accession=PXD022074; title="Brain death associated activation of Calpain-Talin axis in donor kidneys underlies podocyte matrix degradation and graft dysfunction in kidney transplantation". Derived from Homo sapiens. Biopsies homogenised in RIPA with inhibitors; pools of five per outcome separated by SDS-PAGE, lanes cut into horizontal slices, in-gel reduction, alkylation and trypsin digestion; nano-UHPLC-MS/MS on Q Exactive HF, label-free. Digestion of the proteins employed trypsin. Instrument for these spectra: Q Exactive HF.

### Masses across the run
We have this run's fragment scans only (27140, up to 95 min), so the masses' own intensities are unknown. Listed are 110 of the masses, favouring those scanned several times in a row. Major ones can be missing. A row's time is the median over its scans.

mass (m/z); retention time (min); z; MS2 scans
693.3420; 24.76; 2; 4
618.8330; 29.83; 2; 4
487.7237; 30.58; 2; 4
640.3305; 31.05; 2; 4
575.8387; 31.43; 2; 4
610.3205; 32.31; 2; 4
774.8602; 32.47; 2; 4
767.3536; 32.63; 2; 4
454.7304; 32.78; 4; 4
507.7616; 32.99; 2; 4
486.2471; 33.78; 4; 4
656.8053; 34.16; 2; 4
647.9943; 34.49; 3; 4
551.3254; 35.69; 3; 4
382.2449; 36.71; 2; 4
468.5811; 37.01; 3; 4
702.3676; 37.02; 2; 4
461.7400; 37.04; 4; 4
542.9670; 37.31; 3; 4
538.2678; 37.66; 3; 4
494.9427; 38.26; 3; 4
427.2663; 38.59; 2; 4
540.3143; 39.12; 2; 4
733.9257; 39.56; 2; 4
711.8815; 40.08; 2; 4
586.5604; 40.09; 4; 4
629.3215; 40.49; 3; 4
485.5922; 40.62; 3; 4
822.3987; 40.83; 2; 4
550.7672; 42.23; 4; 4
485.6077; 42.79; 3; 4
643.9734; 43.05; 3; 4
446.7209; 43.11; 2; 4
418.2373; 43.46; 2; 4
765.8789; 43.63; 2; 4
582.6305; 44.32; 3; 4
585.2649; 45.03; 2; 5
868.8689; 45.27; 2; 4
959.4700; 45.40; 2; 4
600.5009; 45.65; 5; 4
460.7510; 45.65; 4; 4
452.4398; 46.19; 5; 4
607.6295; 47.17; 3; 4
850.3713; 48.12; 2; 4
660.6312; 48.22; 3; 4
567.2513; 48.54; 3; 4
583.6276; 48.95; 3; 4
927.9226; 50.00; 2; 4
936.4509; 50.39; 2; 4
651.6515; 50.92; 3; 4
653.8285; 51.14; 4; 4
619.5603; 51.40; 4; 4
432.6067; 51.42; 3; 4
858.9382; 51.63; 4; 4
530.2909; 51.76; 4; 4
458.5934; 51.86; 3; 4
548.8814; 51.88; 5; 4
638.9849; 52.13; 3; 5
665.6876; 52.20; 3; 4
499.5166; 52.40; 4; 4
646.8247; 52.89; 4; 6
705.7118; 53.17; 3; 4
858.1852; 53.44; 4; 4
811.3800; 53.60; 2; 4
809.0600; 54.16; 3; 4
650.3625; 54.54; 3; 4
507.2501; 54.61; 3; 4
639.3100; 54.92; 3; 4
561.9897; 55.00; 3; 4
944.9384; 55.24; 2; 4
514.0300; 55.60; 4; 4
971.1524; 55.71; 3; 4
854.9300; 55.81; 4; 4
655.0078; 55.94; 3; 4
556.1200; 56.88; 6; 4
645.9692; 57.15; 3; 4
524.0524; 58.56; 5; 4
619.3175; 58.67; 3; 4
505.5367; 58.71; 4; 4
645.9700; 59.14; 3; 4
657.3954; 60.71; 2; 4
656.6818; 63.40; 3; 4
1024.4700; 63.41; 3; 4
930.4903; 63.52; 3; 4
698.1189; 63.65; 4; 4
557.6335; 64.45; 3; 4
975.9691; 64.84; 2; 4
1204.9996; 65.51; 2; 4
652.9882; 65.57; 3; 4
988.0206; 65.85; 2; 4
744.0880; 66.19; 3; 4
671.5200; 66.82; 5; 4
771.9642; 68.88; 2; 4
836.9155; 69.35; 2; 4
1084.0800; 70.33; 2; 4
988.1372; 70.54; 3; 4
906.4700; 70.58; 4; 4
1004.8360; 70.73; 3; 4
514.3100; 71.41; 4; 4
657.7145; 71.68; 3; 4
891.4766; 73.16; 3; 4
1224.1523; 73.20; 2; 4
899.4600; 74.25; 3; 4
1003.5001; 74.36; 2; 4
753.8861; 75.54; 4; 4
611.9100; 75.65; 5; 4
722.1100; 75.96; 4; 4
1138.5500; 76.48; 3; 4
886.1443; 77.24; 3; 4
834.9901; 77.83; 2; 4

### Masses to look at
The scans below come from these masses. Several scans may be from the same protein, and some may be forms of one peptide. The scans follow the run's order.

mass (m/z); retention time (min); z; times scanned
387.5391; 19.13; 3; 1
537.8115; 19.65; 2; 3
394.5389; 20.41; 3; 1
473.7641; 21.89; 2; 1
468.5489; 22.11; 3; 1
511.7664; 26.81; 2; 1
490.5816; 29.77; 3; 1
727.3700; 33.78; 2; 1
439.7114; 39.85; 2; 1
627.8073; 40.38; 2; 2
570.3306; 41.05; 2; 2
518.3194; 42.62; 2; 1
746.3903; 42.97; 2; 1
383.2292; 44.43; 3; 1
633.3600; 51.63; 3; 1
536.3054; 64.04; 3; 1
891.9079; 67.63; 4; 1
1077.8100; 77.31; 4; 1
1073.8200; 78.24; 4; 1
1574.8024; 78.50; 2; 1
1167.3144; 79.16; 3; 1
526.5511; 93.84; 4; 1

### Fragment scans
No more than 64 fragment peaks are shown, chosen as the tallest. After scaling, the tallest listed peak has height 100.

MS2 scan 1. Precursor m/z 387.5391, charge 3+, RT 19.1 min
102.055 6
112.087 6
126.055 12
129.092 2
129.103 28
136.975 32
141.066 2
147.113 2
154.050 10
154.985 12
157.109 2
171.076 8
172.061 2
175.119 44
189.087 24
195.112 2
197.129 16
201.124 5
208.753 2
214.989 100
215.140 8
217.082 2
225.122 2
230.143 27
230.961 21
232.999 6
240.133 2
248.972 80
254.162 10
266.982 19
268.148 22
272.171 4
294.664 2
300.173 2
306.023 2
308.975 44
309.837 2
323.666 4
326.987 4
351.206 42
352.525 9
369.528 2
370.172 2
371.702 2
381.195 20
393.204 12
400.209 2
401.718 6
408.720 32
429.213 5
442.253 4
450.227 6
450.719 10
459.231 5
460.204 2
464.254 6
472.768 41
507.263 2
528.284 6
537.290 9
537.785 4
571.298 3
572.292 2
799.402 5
Peak assignments:
- y1, 175.12
- y3++, 230.14
- y4++, 294.66
- y5++, 351.21
- y6++, 408.72
- y7++, 472.77
- y8++, 537.29
- b2, 217.08
- b4, 460.20
- y1-H2O, 157.11
- y3-NH3, 442.25
- y4-NH3, 571.30
- y6-NH3, 799.40
- y6-NH3++, 400.21
- y7-NH3++, 464.25
- y8-H2O++, 528.28
- a2, 189.09
- E immonium, 102.06
- R-NH3 immonium, 112.09
Best match: SEKDLEQRR
Confidence: firm, 99%

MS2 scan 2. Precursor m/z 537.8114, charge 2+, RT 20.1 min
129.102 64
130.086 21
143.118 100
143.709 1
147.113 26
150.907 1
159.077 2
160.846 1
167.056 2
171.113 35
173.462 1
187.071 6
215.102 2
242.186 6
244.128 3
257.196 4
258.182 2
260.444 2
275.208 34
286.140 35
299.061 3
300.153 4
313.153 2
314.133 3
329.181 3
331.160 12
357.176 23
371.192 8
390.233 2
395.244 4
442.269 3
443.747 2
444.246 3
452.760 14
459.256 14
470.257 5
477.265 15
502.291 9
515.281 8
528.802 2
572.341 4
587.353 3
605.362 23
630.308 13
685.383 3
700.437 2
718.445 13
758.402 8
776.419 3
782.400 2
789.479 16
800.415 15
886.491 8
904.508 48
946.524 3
Peak assignments:
- y1, 147.11
- y2, 275.21
- y3, 390.23
- y4, 477.27
- y5, 605.36
- y6, 718.45
- y7, 789.48
- y7++, 395.24
- y8, 904.51
- y8++, 452.76
- y9++, 502.29
- b2, 171.11
- b3, 286.14
- b4, 357.18
- b5, 470.26
- b7, 685.38
- b8, 800.42
- y1-H2O, 129.10
- y1-NH3, 130.09
- y2-H2O, 257.20
- y2-NH3, 258.18
- y4-H2O, 459.26
- y5-H2O, 587.35
- y6-H2O, 700.44
- y8-H2O, 886.49
- y8-H2O++, 443.75
- y8-NH3++, 444.25
- b8-H2O, 782.40
- a2, 143.12
- a4, 329.18
- a5, 442.27
- precursor-H2O++, 528.80
- DA-CO internal, 159.08
- DA internal, 187.07
- VD internal, 215.10
- LK internal, 242.19
- DK internal, 244.13
- DAL internal, 300.15
- KSD-H2O internal, 313.15
- KSD internal, 331.16
Best match: AVDALKSDKK
Confidence: firm, 99%

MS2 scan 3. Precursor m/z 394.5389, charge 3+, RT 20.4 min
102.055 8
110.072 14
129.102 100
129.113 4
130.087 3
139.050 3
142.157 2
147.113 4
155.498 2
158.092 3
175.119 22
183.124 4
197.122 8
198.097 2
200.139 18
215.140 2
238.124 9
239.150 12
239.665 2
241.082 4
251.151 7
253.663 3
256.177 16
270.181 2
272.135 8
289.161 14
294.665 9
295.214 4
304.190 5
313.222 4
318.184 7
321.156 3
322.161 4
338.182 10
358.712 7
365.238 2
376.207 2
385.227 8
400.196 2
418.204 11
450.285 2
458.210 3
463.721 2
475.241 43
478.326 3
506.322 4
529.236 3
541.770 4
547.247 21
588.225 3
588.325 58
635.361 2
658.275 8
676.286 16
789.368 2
Peak assignments:
- y1, 175.12
- y2, 289.16
- y3, 418.20
- y4, 547.25
- y5, 676.29
- y6, 789.37
- y7++, 463.72
- y8++, 541.77
- b2, 256.18
- b3++, 197.12
- b4, 506.32
- b4++, 253.66
- b5, 635.36
- b5++, 318.18
- y1-NH3, 158.09
- y2-NH3, 272.14
- y3-H2O, 400.20
- y4-H2O, 529.24
- y5-H2O, 658.28
- b2-NH3, 239.15
- b3-NH3, 376.21
- a3, 365.24
- a4, 478.33
- E immonium, 102.06
- H immonium, 110.07
- R immonium, 129.11
Best match: VRHLEEENR
Confidence: firm, 99%

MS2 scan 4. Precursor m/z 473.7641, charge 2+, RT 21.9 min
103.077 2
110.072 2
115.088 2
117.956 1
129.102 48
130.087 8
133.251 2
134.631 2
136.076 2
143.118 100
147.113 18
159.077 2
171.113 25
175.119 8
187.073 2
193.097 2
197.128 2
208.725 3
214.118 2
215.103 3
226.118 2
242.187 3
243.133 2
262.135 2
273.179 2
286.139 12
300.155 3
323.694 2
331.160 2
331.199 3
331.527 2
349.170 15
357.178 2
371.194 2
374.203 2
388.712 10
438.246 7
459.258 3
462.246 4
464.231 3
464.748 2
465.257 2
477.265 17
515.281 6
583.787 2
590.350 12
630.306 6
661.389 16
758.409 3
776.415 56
Relative to scan 2, the neutral mass is about 128.09 Da lighter. Recurring here: scan 2's b2, b3, b4 and y1. Shifted by that mass, divided by the ion's charge: that scan's y4 to 349.17 (y3 here), y5 to 477.27 (y4 here), y6 to 590.35 (y5 here), y7 to 661.39 (y6 here), y7++ to 331.20 (y6++ here).
Peak assignments:
- y1, 147.11
- y3, 349.17
- y4, 477.27
- y5, 590.35
- y6, 661.39
- y6++, 331.20
- y7, 776.42
- y7++, 388.71
- y8++, 438.25
- b2, 171.11
- b3, 286.14
- b4, 357.18
- y1-H2O, 129.10
- y1-NH3, 130.09
- y3-H2O, 331.16
- y4-H2O, 459.26
- y7-H2O, 758.41
- a2, 143.12
- precursor-NH3++, 465.26
- DA-CO internal, 159.08
- DA internal, 187.07
- VD internal, 215.10
- LK internal, 242.19
- DAL internal, 300.16
Best match: AVDALKSDK
Confidence: firm, 99%

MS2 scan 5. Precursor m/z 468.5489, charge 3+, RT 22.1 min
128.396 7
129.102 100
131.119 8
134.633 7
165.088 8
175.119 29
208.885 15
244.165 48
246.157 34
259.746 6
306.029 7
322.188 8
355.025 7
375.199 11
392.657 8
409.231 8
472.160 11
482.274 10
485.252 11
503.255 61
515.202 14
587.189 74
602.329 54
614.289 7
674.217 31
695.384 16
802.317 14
Peak assignments:
- y1, 175.12
- y2, 246.16
- y3, 375.20
- y4, 503.26
- y5, 602.33
- y7++, 409.23
- b4, 472.16
- b5, 587.19
- b6, 674.22
- b7, 802.32
- y4-H2O, 485.25
- b7-H2O++, 392.66
Best match: C(pyrocam)RGDDSKVQEAR
Confidence: fair, 70%
Close rivals: other - speculative, 30%

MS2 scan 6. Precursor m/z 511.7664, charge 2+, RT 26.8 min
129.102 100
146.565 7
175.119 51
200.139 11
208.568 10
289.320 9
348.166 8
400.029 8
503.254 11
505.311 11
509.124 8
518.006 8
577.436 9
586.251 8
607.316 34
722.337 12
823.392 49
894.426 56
Peak assignments:
- y1, 175.12
- y7++, 348.17
- y8, 823.39
- y9, 894.43
- b2, 200.14
- precursor-NH3++, 503.25
Best match: KAQGSTSSTR
Confidence: good, 90%

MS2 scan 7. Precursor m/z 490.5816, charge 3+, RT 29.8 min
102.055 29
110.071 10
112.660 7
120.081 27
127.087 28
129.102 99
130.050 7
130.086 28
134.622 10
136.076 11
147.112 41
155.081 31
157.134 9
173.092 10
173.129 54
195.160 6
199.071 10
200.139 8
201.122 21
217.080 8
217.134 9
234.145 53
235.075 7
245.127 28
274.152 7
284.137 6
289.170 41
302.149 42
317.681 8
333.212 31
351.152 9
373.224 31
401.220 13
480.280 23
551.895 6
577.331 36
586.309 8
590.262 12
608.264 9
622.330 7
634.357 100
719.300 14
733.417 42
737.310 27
Peak assignments:
- y1, 147.11
- y2, 234.15
- y3, 333.21
- y4, 480.28
- y5, 577.33
- y5++, 289.17
- y6, 634.36
- y6++, 317.68
- y7, 733.42
- b2, 200.14
- b6, 608.26
- b7, 737.31
- y1-H2O, 129.10
- y1-NH3, 130.09
- b6-H2O, 590.26
- b7-H2O, 719.30
- GP-CO internal, 127.09
- GP internal, 155.08
- SE-H2O internal, 199.07
- SE internal, 217.08
- PF-CO internal, 217.13
- M(ox)S internal, 235.08
- PF internal, 245.13
- GPF internal, 302.15
- VGPF internal, 401.22
- E immonium, 102.06
- F immonium, 120.08
Best match: AKM(ox)SSSEVGPFVSK
Confidence: firm, 99%

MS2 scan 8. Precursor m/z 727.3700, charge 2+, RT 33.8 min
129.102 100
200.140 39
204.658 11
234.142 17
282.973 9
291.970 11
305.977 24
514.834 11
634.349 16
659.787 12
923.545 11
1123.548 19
Relative to scan 7, the neutral mass is about 16.00 Da lighter. Recurring here: that scan's b2, y2 and y6.
Peak assignments:
- y2, 234.14
- y6, 634.35
- y11, 1123.55
- b2, 200.14
- y1-H2O, 129.10
Best match: AKMSSSEVGPFVSK
Confidence: good, 90%

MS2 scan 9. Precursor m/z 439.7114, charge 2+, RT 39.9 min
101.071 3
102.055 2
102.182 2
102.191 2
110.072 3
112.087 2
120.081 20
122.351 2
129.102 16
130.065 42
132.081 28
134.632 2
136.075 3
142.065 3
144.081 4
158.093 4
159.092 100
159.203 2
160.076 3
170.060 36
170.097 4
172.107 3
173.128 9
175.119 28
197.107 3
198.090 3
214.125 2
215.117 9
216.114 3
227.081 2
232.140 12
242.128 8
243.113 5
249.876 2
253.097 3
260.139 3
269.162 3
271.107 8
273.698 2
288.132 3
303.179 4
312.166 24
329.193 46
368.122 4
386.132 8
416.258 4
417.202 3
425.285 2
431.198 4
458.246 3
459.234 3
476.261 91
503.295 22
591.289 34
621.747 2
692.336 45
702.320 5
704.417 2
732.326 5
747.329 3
Peak assignments:
- y1, 175.12
- y2, 232.14
- y3, 329.19
- y4, 476.26
- y5, 591.29
- y6, 692.34
- b2, 288.13
- y1-NH3, 158.09
- y3-NH3, 312.17
- y4-NH3, 459.23
- a2, 260.14
- precursor-NH3++, 431.20
- R-NH3 immonium, 112.09
- F immonium, 120.08
- W immonium, 159.09
Best match: WTDFPGR
Confidence: firm, 99%

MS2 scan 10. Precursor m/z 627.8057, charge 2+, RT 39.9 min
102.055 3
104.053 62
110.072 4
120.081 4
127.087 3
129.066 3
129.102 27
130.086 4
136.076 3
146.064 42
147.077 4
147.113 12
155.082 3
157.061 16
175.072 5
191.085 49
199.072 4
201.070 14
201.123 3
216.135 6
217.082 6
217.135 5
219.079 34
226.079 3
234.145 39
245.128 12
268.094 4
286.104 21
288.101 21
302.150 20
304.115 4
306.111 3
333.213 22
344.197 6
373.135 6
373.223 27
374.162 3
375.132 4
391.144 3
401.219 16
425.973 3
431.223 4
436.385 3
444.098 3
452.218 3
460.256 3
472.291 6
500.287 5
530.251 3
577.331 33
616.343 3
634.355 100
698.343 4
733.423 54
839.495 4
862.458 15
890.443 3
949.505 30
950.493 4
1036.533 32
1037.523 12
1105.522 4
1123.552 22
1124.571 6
Relative to scan 8, this peptide measures about 199.13 Da lighter. The peaks in common include that scan's y2, y6 and y11.
Peak assignments:
- y1, 147.11
- y2, 234.15
- y3, 333.21
- y5, 577.33
- y6, 634.36
- y7, 733.42
- y8, 862.46
- y9, 949.51
- y10, 1036.53
- y11, 1123.55
- b2, 219.08
- b3, 306.11
- y1-H2O, 129.10
- y1-NH3, 130.09
- y2-H2O, 216.14
- y6-H2O, 616.34
- b2-H2O, 201.07
- b3-H2O, 288.10
- b4-H2O, 375.13
- a2, 191.09
- GP-CO internal, 127.09
- SS-CO internal, 147.08
- GP internal, 155.08
- SS-H2O internal, 157.06
- SS internal, 175.07
- SE-H2O internal, 199.07
- SE internal, 217.08
- PF-CO internal, 217.14
- PF internal, 245.13
- SSE-H2O internal, 286.10
- GPF internal, 302.15
- SSE internal, 304.12
- PFV internal, 344.20
- SSSE internal, 391.14
- VGPF internal, 401.22
- E immonium, 102.06
- M immonium, 104.05
- F immonium, 120.08
Best match: MSSSEVGPFVSK
Confidence: firm, 99%

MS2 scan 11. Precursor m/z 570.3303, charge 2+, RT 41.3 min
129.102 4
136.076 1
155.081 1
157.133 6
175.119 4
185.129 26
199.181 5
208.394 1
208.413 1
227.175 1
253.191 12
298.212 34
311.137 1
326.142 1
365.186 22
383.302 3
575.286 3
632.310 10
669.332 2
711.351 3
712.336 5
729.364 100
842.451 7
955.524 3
Peak assignments:
- y1, 175.12
- y6, 575.29
- y7, 632.31
- y8, 729.36
- y8++, 365.19
- y9, 842.45
- y10, 955.52
- b2, 185.13
- b3, 298.21
- y8-H2O, 711.35
- y8-NH3, 712.34
- a2, 157.13
- PG internal, 155.08
- II-CO internal, 199.18
- II internal, 227.18
Best match: LAIIPGGGGTQR
Confidence: firm, 99%

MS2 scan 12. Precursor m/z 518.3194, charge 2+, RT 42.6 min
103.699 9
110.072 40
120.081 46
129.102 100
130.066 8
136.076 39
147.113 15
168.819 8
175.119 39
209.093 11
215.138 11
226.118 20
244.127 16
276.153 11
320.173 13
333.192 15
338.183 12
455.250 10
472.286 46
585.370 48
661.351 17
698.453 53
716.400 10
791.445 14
Peak assignments:
- y1, 175.12
- y4, 472.29
- y5, 585.37
- y6, 698.45
- b3, 338.18
- b3-H2O, 320.17
- H immonium, 110.07
Best match: LSHLLPSLR
Confidence: firm, 98%

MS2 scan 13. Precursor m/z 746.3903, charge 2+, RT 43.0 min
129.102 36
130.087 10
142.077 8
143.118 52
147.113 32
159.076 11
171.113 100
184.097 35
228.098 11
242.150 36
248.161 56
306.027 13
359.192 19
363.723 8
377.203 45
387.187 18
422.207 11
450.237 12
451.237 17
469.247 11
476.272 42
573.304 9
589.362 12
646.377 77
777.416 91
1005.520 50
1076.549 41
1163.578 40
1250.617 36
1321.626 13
Peak assignments:
- y1, 147.11
- y2, 248.16
- y3, 377.20
- y4, 476.27
- y5, 589.36
- y6, 646.38
- y7, 777.42
- y8, 1005.52
- y9, 1076.55
- y10, 1163.58
- y11, 1250.62
- b2, 171.11
- b3, 242.15
- y1-H2O, 129.10
- y1-NH3, 130.09
- y3-H2O, 359.19
- y10-H2O++, 573.30
- b6-H2O, 469.25
- a2, 143.12
- AS internal, 159.08
- SAK(succ) internal, 387.19
Best match: VAASSAK(succ)MGLVETK
Confidence: good, 90%

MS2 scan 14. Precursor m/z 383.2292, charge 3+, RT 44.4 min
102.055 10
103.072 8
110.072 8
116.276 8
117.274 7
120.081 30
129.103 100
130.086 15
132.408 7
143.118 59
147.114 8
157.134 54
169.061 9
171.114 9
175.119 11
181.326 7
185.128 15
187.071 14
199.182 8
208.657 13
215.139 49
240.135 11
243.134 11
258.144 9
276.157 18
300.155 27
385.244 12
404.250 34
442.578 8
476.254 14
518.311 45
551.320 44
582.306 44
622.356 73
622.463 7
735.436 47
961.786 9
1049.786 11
Peak assignments:
- y1, 147.11
- y2, 276.16
- y3, 404.25
- y4, 551.32
- y5, 622.36
- y6, 735.44
- b2, 243.13
- b3, 300.16
- y1-H2O, 129.10
- y1-NH3, 130.09
- y2-H2O, 258.14
- a2, 215.14
- GL-CO internal, 143.12
- LA-CO internal, 157.13
- EG-H2O internal, 169.06
- GL internal, 171.11
- LA internal, 185.13
- EG internal, 187.07
- AFKE internal, 476.25
- E immonium, 102.06
- F immonium, 120.08
Best match: LEGLLAFKEK
Confidence: firm, 99%

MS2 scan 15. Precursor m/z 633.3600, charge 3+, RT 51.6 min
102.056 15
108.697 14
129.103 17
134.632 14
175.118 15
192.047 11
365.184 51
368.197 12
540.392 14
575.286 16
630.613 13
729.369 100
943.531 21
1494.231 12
Relative to scan 11, the neutral mass is about 758.41 Da heavier. Recurring here: that scan's y1, y6, y8 and y8++. Shifted by that mass: scan 11's b2 to 943.53 (b9 here).
Peak assignments:
- y1, 175.12
- y6, 575.29
- y8, 729.37
- y8++, 365.18
- b9, 943.53
- E immonium, 102.06
Best match: MGLVETKLAIIPGGGGTQR
Confidence: tentative, 60%
Close rivals: other - tentative, 40%

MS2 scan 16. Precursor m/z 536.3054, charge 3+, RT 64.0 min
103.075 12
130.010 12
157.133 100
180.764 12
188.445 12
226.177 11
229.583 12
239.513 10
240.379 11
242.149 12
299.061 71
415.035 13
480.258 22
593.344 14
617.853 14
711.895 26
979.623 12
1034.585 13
Peak assignments:
- y4, 480.26
- y5, 593.34
- y9, 1034.59
- y11++, 617.85
- y13++, 711.90
- b3, 242.15
- a2, 157.13
Best match: AIGMSLAKELIFSAR
Confidence: good, 90%

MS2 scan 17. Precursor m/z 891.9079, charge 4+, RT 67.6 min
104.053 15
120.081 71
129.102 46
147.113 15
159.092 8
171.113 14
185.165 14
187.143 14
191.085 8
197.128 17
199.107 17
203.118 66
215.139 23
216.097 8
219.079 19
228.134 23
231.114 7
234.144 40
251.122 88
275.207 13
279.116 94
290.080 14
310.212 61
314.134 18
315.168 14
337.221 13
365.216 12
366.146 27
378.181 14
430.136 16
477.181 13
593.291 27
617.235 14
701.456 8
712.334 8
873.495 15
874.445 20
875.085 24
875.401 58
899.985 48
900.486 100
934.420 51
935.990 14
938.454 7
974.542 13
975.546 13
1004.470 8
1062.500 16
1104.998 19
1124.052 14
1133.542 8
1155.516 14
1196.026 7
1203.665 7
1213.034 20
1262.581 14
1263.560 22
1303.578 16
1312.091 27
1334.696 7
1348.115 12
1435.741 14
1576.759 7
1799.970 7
Peak assignments:
- y1, 147.11
- y2, 234.14
- y5, 593.29
- y8, 934.42
- y9, 1062.50
- y10, 1133.54
- y11, 1262.58
- y13, 1576.76
- y16++, 938.45
- y19++, 1105.00
- y20++, 1155.52
- y21++, 1213.03
- y22++, 1263.56
- y23++, 1312.09
- b2, 279.12
- b3, 378.18
- y1-H2O, 129.10
- y23-NH3++, 1303.58
- a2, 251.12
- AV internal, 171.11
- SM-CO internal, 191.09
- PT internal, 199.11
- MV-CO internal, 203.12
- QS internal, 216.10
- SM internal, 219.08
- VQ internal, 228.13
- MV internal, 231.11
- PTD internal, 314.13
- SMF internal, 366.15
- PTDTSD internal, 617.24
- M immonium, 104.05
- F immonium, 120.08
- W immonium, 159.09
Best match: FMVQSMFAPTDTSDMEAVWKEAKPEDLMDSK
Confidence: firm, 99%

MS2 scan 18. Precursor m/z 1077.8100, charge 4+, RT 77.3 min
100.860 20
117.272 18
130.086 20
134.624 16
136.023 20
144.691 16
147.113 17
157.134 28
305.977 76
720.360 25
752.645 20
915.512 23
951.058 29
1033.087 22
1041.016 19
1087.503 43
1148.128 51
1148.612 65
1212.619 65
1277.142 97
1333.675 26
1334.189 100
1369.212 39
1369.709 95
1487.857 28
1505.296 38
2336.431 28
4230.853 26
Peak assignments:
- y1, 147.11
- y13, 1487.86
- y16++, 915.51
- y17++, 951.06
- y20++, 1148.13
- y21++, 1212.62
- y22++, 1277.14
- y23++, 1333.68
- y24++, 1369.21
- b10, 1087.50
- y1-NH3, 130.09
- a2, 157.13
- y24++ isotope, 1369.71
Best match: LAINQGM(ox)EVDLVTGLAIEEAC(cam)YAQTIPTKDRLEGLLAFK via the M+1 peak
Confidence: fair, 80%
Close rivals: LAIN(deam)QGM(ox)EVDLVTGLAIEEAC(cam)YAQTIPTKDRLEGLLAFK - speculative, 5%; other - speculative, 15%
A deamidated peptide is hard to tell from a heavier isotope of the unmodified one.

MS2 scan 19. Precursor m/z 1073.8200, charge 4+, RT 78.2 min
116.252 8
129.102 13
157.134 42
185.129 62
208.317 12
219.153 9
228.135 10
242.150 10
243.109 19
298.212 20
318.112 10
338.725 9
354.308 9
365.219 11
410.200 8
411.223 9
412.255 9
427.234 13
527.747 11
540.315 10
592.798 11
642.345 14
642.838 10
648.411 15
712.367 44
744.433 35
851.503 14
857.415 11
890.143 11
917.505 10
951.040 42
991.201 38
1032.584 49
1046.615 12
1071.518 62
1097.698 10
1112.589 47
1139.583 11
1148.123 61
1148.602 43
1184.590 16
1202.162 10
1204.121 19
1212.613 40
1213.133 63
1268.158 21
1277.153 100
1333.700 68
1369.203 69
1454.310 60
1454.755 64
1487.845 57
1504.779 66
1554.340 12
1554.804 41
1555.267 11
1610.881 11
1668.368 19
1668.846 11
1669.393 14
Peak assignments:
- y3, 365.22
- y6, 648.41
- y9, 1046.62
- y13, 1487.85
- y13++, 744.43
- y15++, 851.50
- y17++, 951.04
- y18++, 1032.58
- y19++, 1112.59
- y20++, 1148.12
- y21++, 1212.61
- y22++, 1277.15
- y23++, 1333.70
- y24++, 1369.20
- y27++, 1504.78
- y28++, 1554.34
- y29++, 1610.88
- y30++, 1668.37
- b2, 185.13
- b3, 298.21
- b4, 412.26
- b5, 540.32
- b8, 857.42
- b10, 1071.52
- b11, 1184.59
- b15, 1554.80
- y1-H2O, 129.10
- y20-NH3++, 1139.58
- y21-NH3++, 1204.12
- y22-H2O++, 1268.16
- a2, 157.13
- IN internal, 228.14
- GLA internal, 242.15
- NQ internal, 243.11
- GME internal, 318.11
Best match: LAINQGMEVDLVTGLAIEEAC(cam)YAQTIPTKDRLEGLLAFK via the M+1 peak
Confidence: firm, 99%

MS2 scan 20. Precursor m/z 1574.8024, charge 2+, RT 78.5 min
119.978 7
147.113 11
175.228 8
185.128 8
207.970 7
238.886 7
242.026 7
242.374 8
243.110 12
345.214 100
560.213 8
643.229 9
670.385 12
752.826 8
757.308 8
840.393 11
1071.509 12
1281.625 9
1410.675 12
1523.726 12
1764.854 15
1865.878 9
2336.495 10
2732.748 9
Peak assignments:
- y1, 147.11
- y3, 345.21
- y11, 1281.63
- y12, 1410.68
- y13, 1523.73
- y16, 1764.85
- b2, 185.13
- b10, 1071.51
- y6-NH3, 670.39
- b8-NH3, 840.39
- NQ internal, 243.11
Best match: LAINQGMEVDLVTGLAIEEAC(cam)YAQTIPTK
Confidence: good, 90%

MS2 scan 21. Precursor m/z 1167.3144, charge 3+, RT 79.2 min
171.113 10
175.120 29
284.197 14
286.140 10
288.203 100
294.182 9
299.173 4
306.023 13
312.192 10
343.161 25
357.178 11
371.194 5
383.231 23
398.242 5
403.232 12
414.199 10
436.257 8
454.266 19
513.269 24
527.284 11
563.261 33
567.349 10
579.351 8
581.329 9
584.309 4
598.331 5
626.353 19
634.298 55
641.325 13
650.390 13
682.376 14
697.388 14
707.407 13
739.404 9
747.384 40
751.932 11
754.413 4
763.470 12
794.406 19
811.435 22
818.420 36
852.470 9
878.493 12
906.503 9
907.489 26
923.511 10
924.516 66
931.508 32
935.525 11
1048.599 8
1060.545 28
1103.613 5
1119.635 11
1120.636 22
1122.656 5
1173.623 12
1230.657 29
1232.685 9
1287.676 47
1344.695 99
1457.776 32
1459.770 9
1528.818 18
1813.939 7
Peak assignments:
- y1, 175.12
- y2, 288.20
- y3, 403.23
- y4, 563.26
- y5, 634.30
- y6, 747.38
- y7, 818.42
- y8, 931.51
- y9, 1060.55
- y10, 1173.62
- y11, 1230.66
- y12, 1287.68
- y13, 1344.70
- y14, 1457.78
- y15, 1528.82
- y18, 1813.94
- y18++, 907.49
- b2, 171.11
- b3, 284.20
- b4, 398.24
- b5, 513.27
- b6, 626.35
- b7, 697.39
- b8, 811.44
- b9, 924.52
- b11, 1120.64
- b8-NH3, 794.41
- b9-H2O, 906.50
- b11-NH3, 1103.61
- IDG internal, 286.14
- PVP internal, 294.18
- IAN internal, 299.17
- PTI internal, 312.19
- IND internal, 343.16
- AIDG internal, 357.18
- AAID internal, 371.19
- PTIA internal, 383.23
- NDIA internal, 414.20
- PTIAA internal, 454.27
- PTIAAI internal, 567.35
- PVPTIA internal, 579.35
Best match: AVINDIANLPVPTIAAIDGLALGGGLELALAC(cam)DIR
Confidence: firm, 99%

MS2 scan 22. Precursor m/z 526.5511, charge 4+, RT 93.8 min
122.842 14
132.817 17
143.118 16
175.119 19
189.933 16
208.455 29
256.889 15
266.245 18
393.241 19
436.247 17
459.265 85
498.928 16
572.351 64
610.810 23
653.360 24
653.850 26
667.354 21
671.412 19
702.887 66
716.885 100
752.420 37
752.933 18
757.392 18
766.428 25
Peak assignments:
- y1, 175.12
- y4, 459.27
- y5, 572.35
- y6, 671.41
- b3, 393.24
- b10++, 610.81
- b11++, 667.35
- b12++, 716.89
- b13++, 766.43
Best match: VRHLEEENRGIVVLGINR
Confidence: good, 90%

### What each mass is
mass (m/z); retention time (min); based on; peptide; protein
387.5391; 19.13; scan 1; SEKDLEQRR; ATP6V1D
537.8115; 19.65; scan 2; AVDALKSDKK; AUH
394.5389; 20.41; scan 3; VRHLEEENR; AUH
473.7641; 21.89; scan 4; AVDALKSDK; AUH
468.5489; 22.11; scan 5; C(pyrocam)RGDDSKVQEAR (uncertain); PLPP3, if the peptide is right
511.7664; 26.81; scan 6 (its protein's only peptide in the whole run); KAQGSTSSTR; SIRPA (rests on one peptide)
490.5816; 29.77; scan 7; AKM(ox)SSSEVGPFVSK; AUH
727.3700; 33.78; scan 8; AKMSSSEVGPFVSK; AUH
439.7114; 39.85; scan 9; WTDFPGR; TIMM29
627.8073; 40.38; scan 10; MSSSEVGPFVSK; AUH
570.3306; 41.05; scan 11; LAIIPGGGGTQR; AUH
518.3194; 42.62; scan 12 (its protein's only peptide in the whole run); LSHLLPSLR; PAQR7 (rests on one peptide)
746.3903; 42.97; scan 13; VAASSAK(succ)MGLVETK; AUH
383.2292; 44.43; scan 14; LEGLLAFKEK; AUH
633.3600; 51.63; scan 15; MGLVETKLAIIPGGGGTQR (uncertain); AUH, if the peptide is right
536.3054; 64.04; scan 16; AIGMSLAKELIFSAR; AUH
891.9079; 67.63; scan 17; FMVQSMFAPTDTSDMEAVWKEAKPEDLMDSK; VAPB
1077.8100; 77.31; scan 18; LAINQGM(ox)EVDLVTGLAIEEAC(cam)YAQTIPTKDRLEGLLAFK via the M+1 peak (uncertain); AUH
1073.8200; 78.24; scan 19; LAINQGMEVDLVTGLAIEEAC(cam)YAQTIPTKDRLEGLLAFK via the M+1 peak; AUH
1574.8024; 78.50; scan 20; LAINQGMEVDLVTGLAIEEAC(cam)YAQTIPTK; AUH
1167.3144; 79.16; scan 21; AVINDIANLPVPTIAAIDGLALGGGLELALAC(cam)DIR; AUH
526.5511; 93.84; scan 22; VRHLEEENRGIVVLGINR; AUH

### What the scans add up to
- Scans 2, 3, 4, 7, 8, 10, 11, 13, 14, 16, 18, 19, 20, 21 and 22: 13 peptides of Methylglutaconyl-CoA hydratase, mitochondrial (AUH, Q13825). These scans cover residues 79-96, 114-123, 147-160, 163-223, 227-241 and 291-331 of its 339 residues. Scan 15 may belong here too.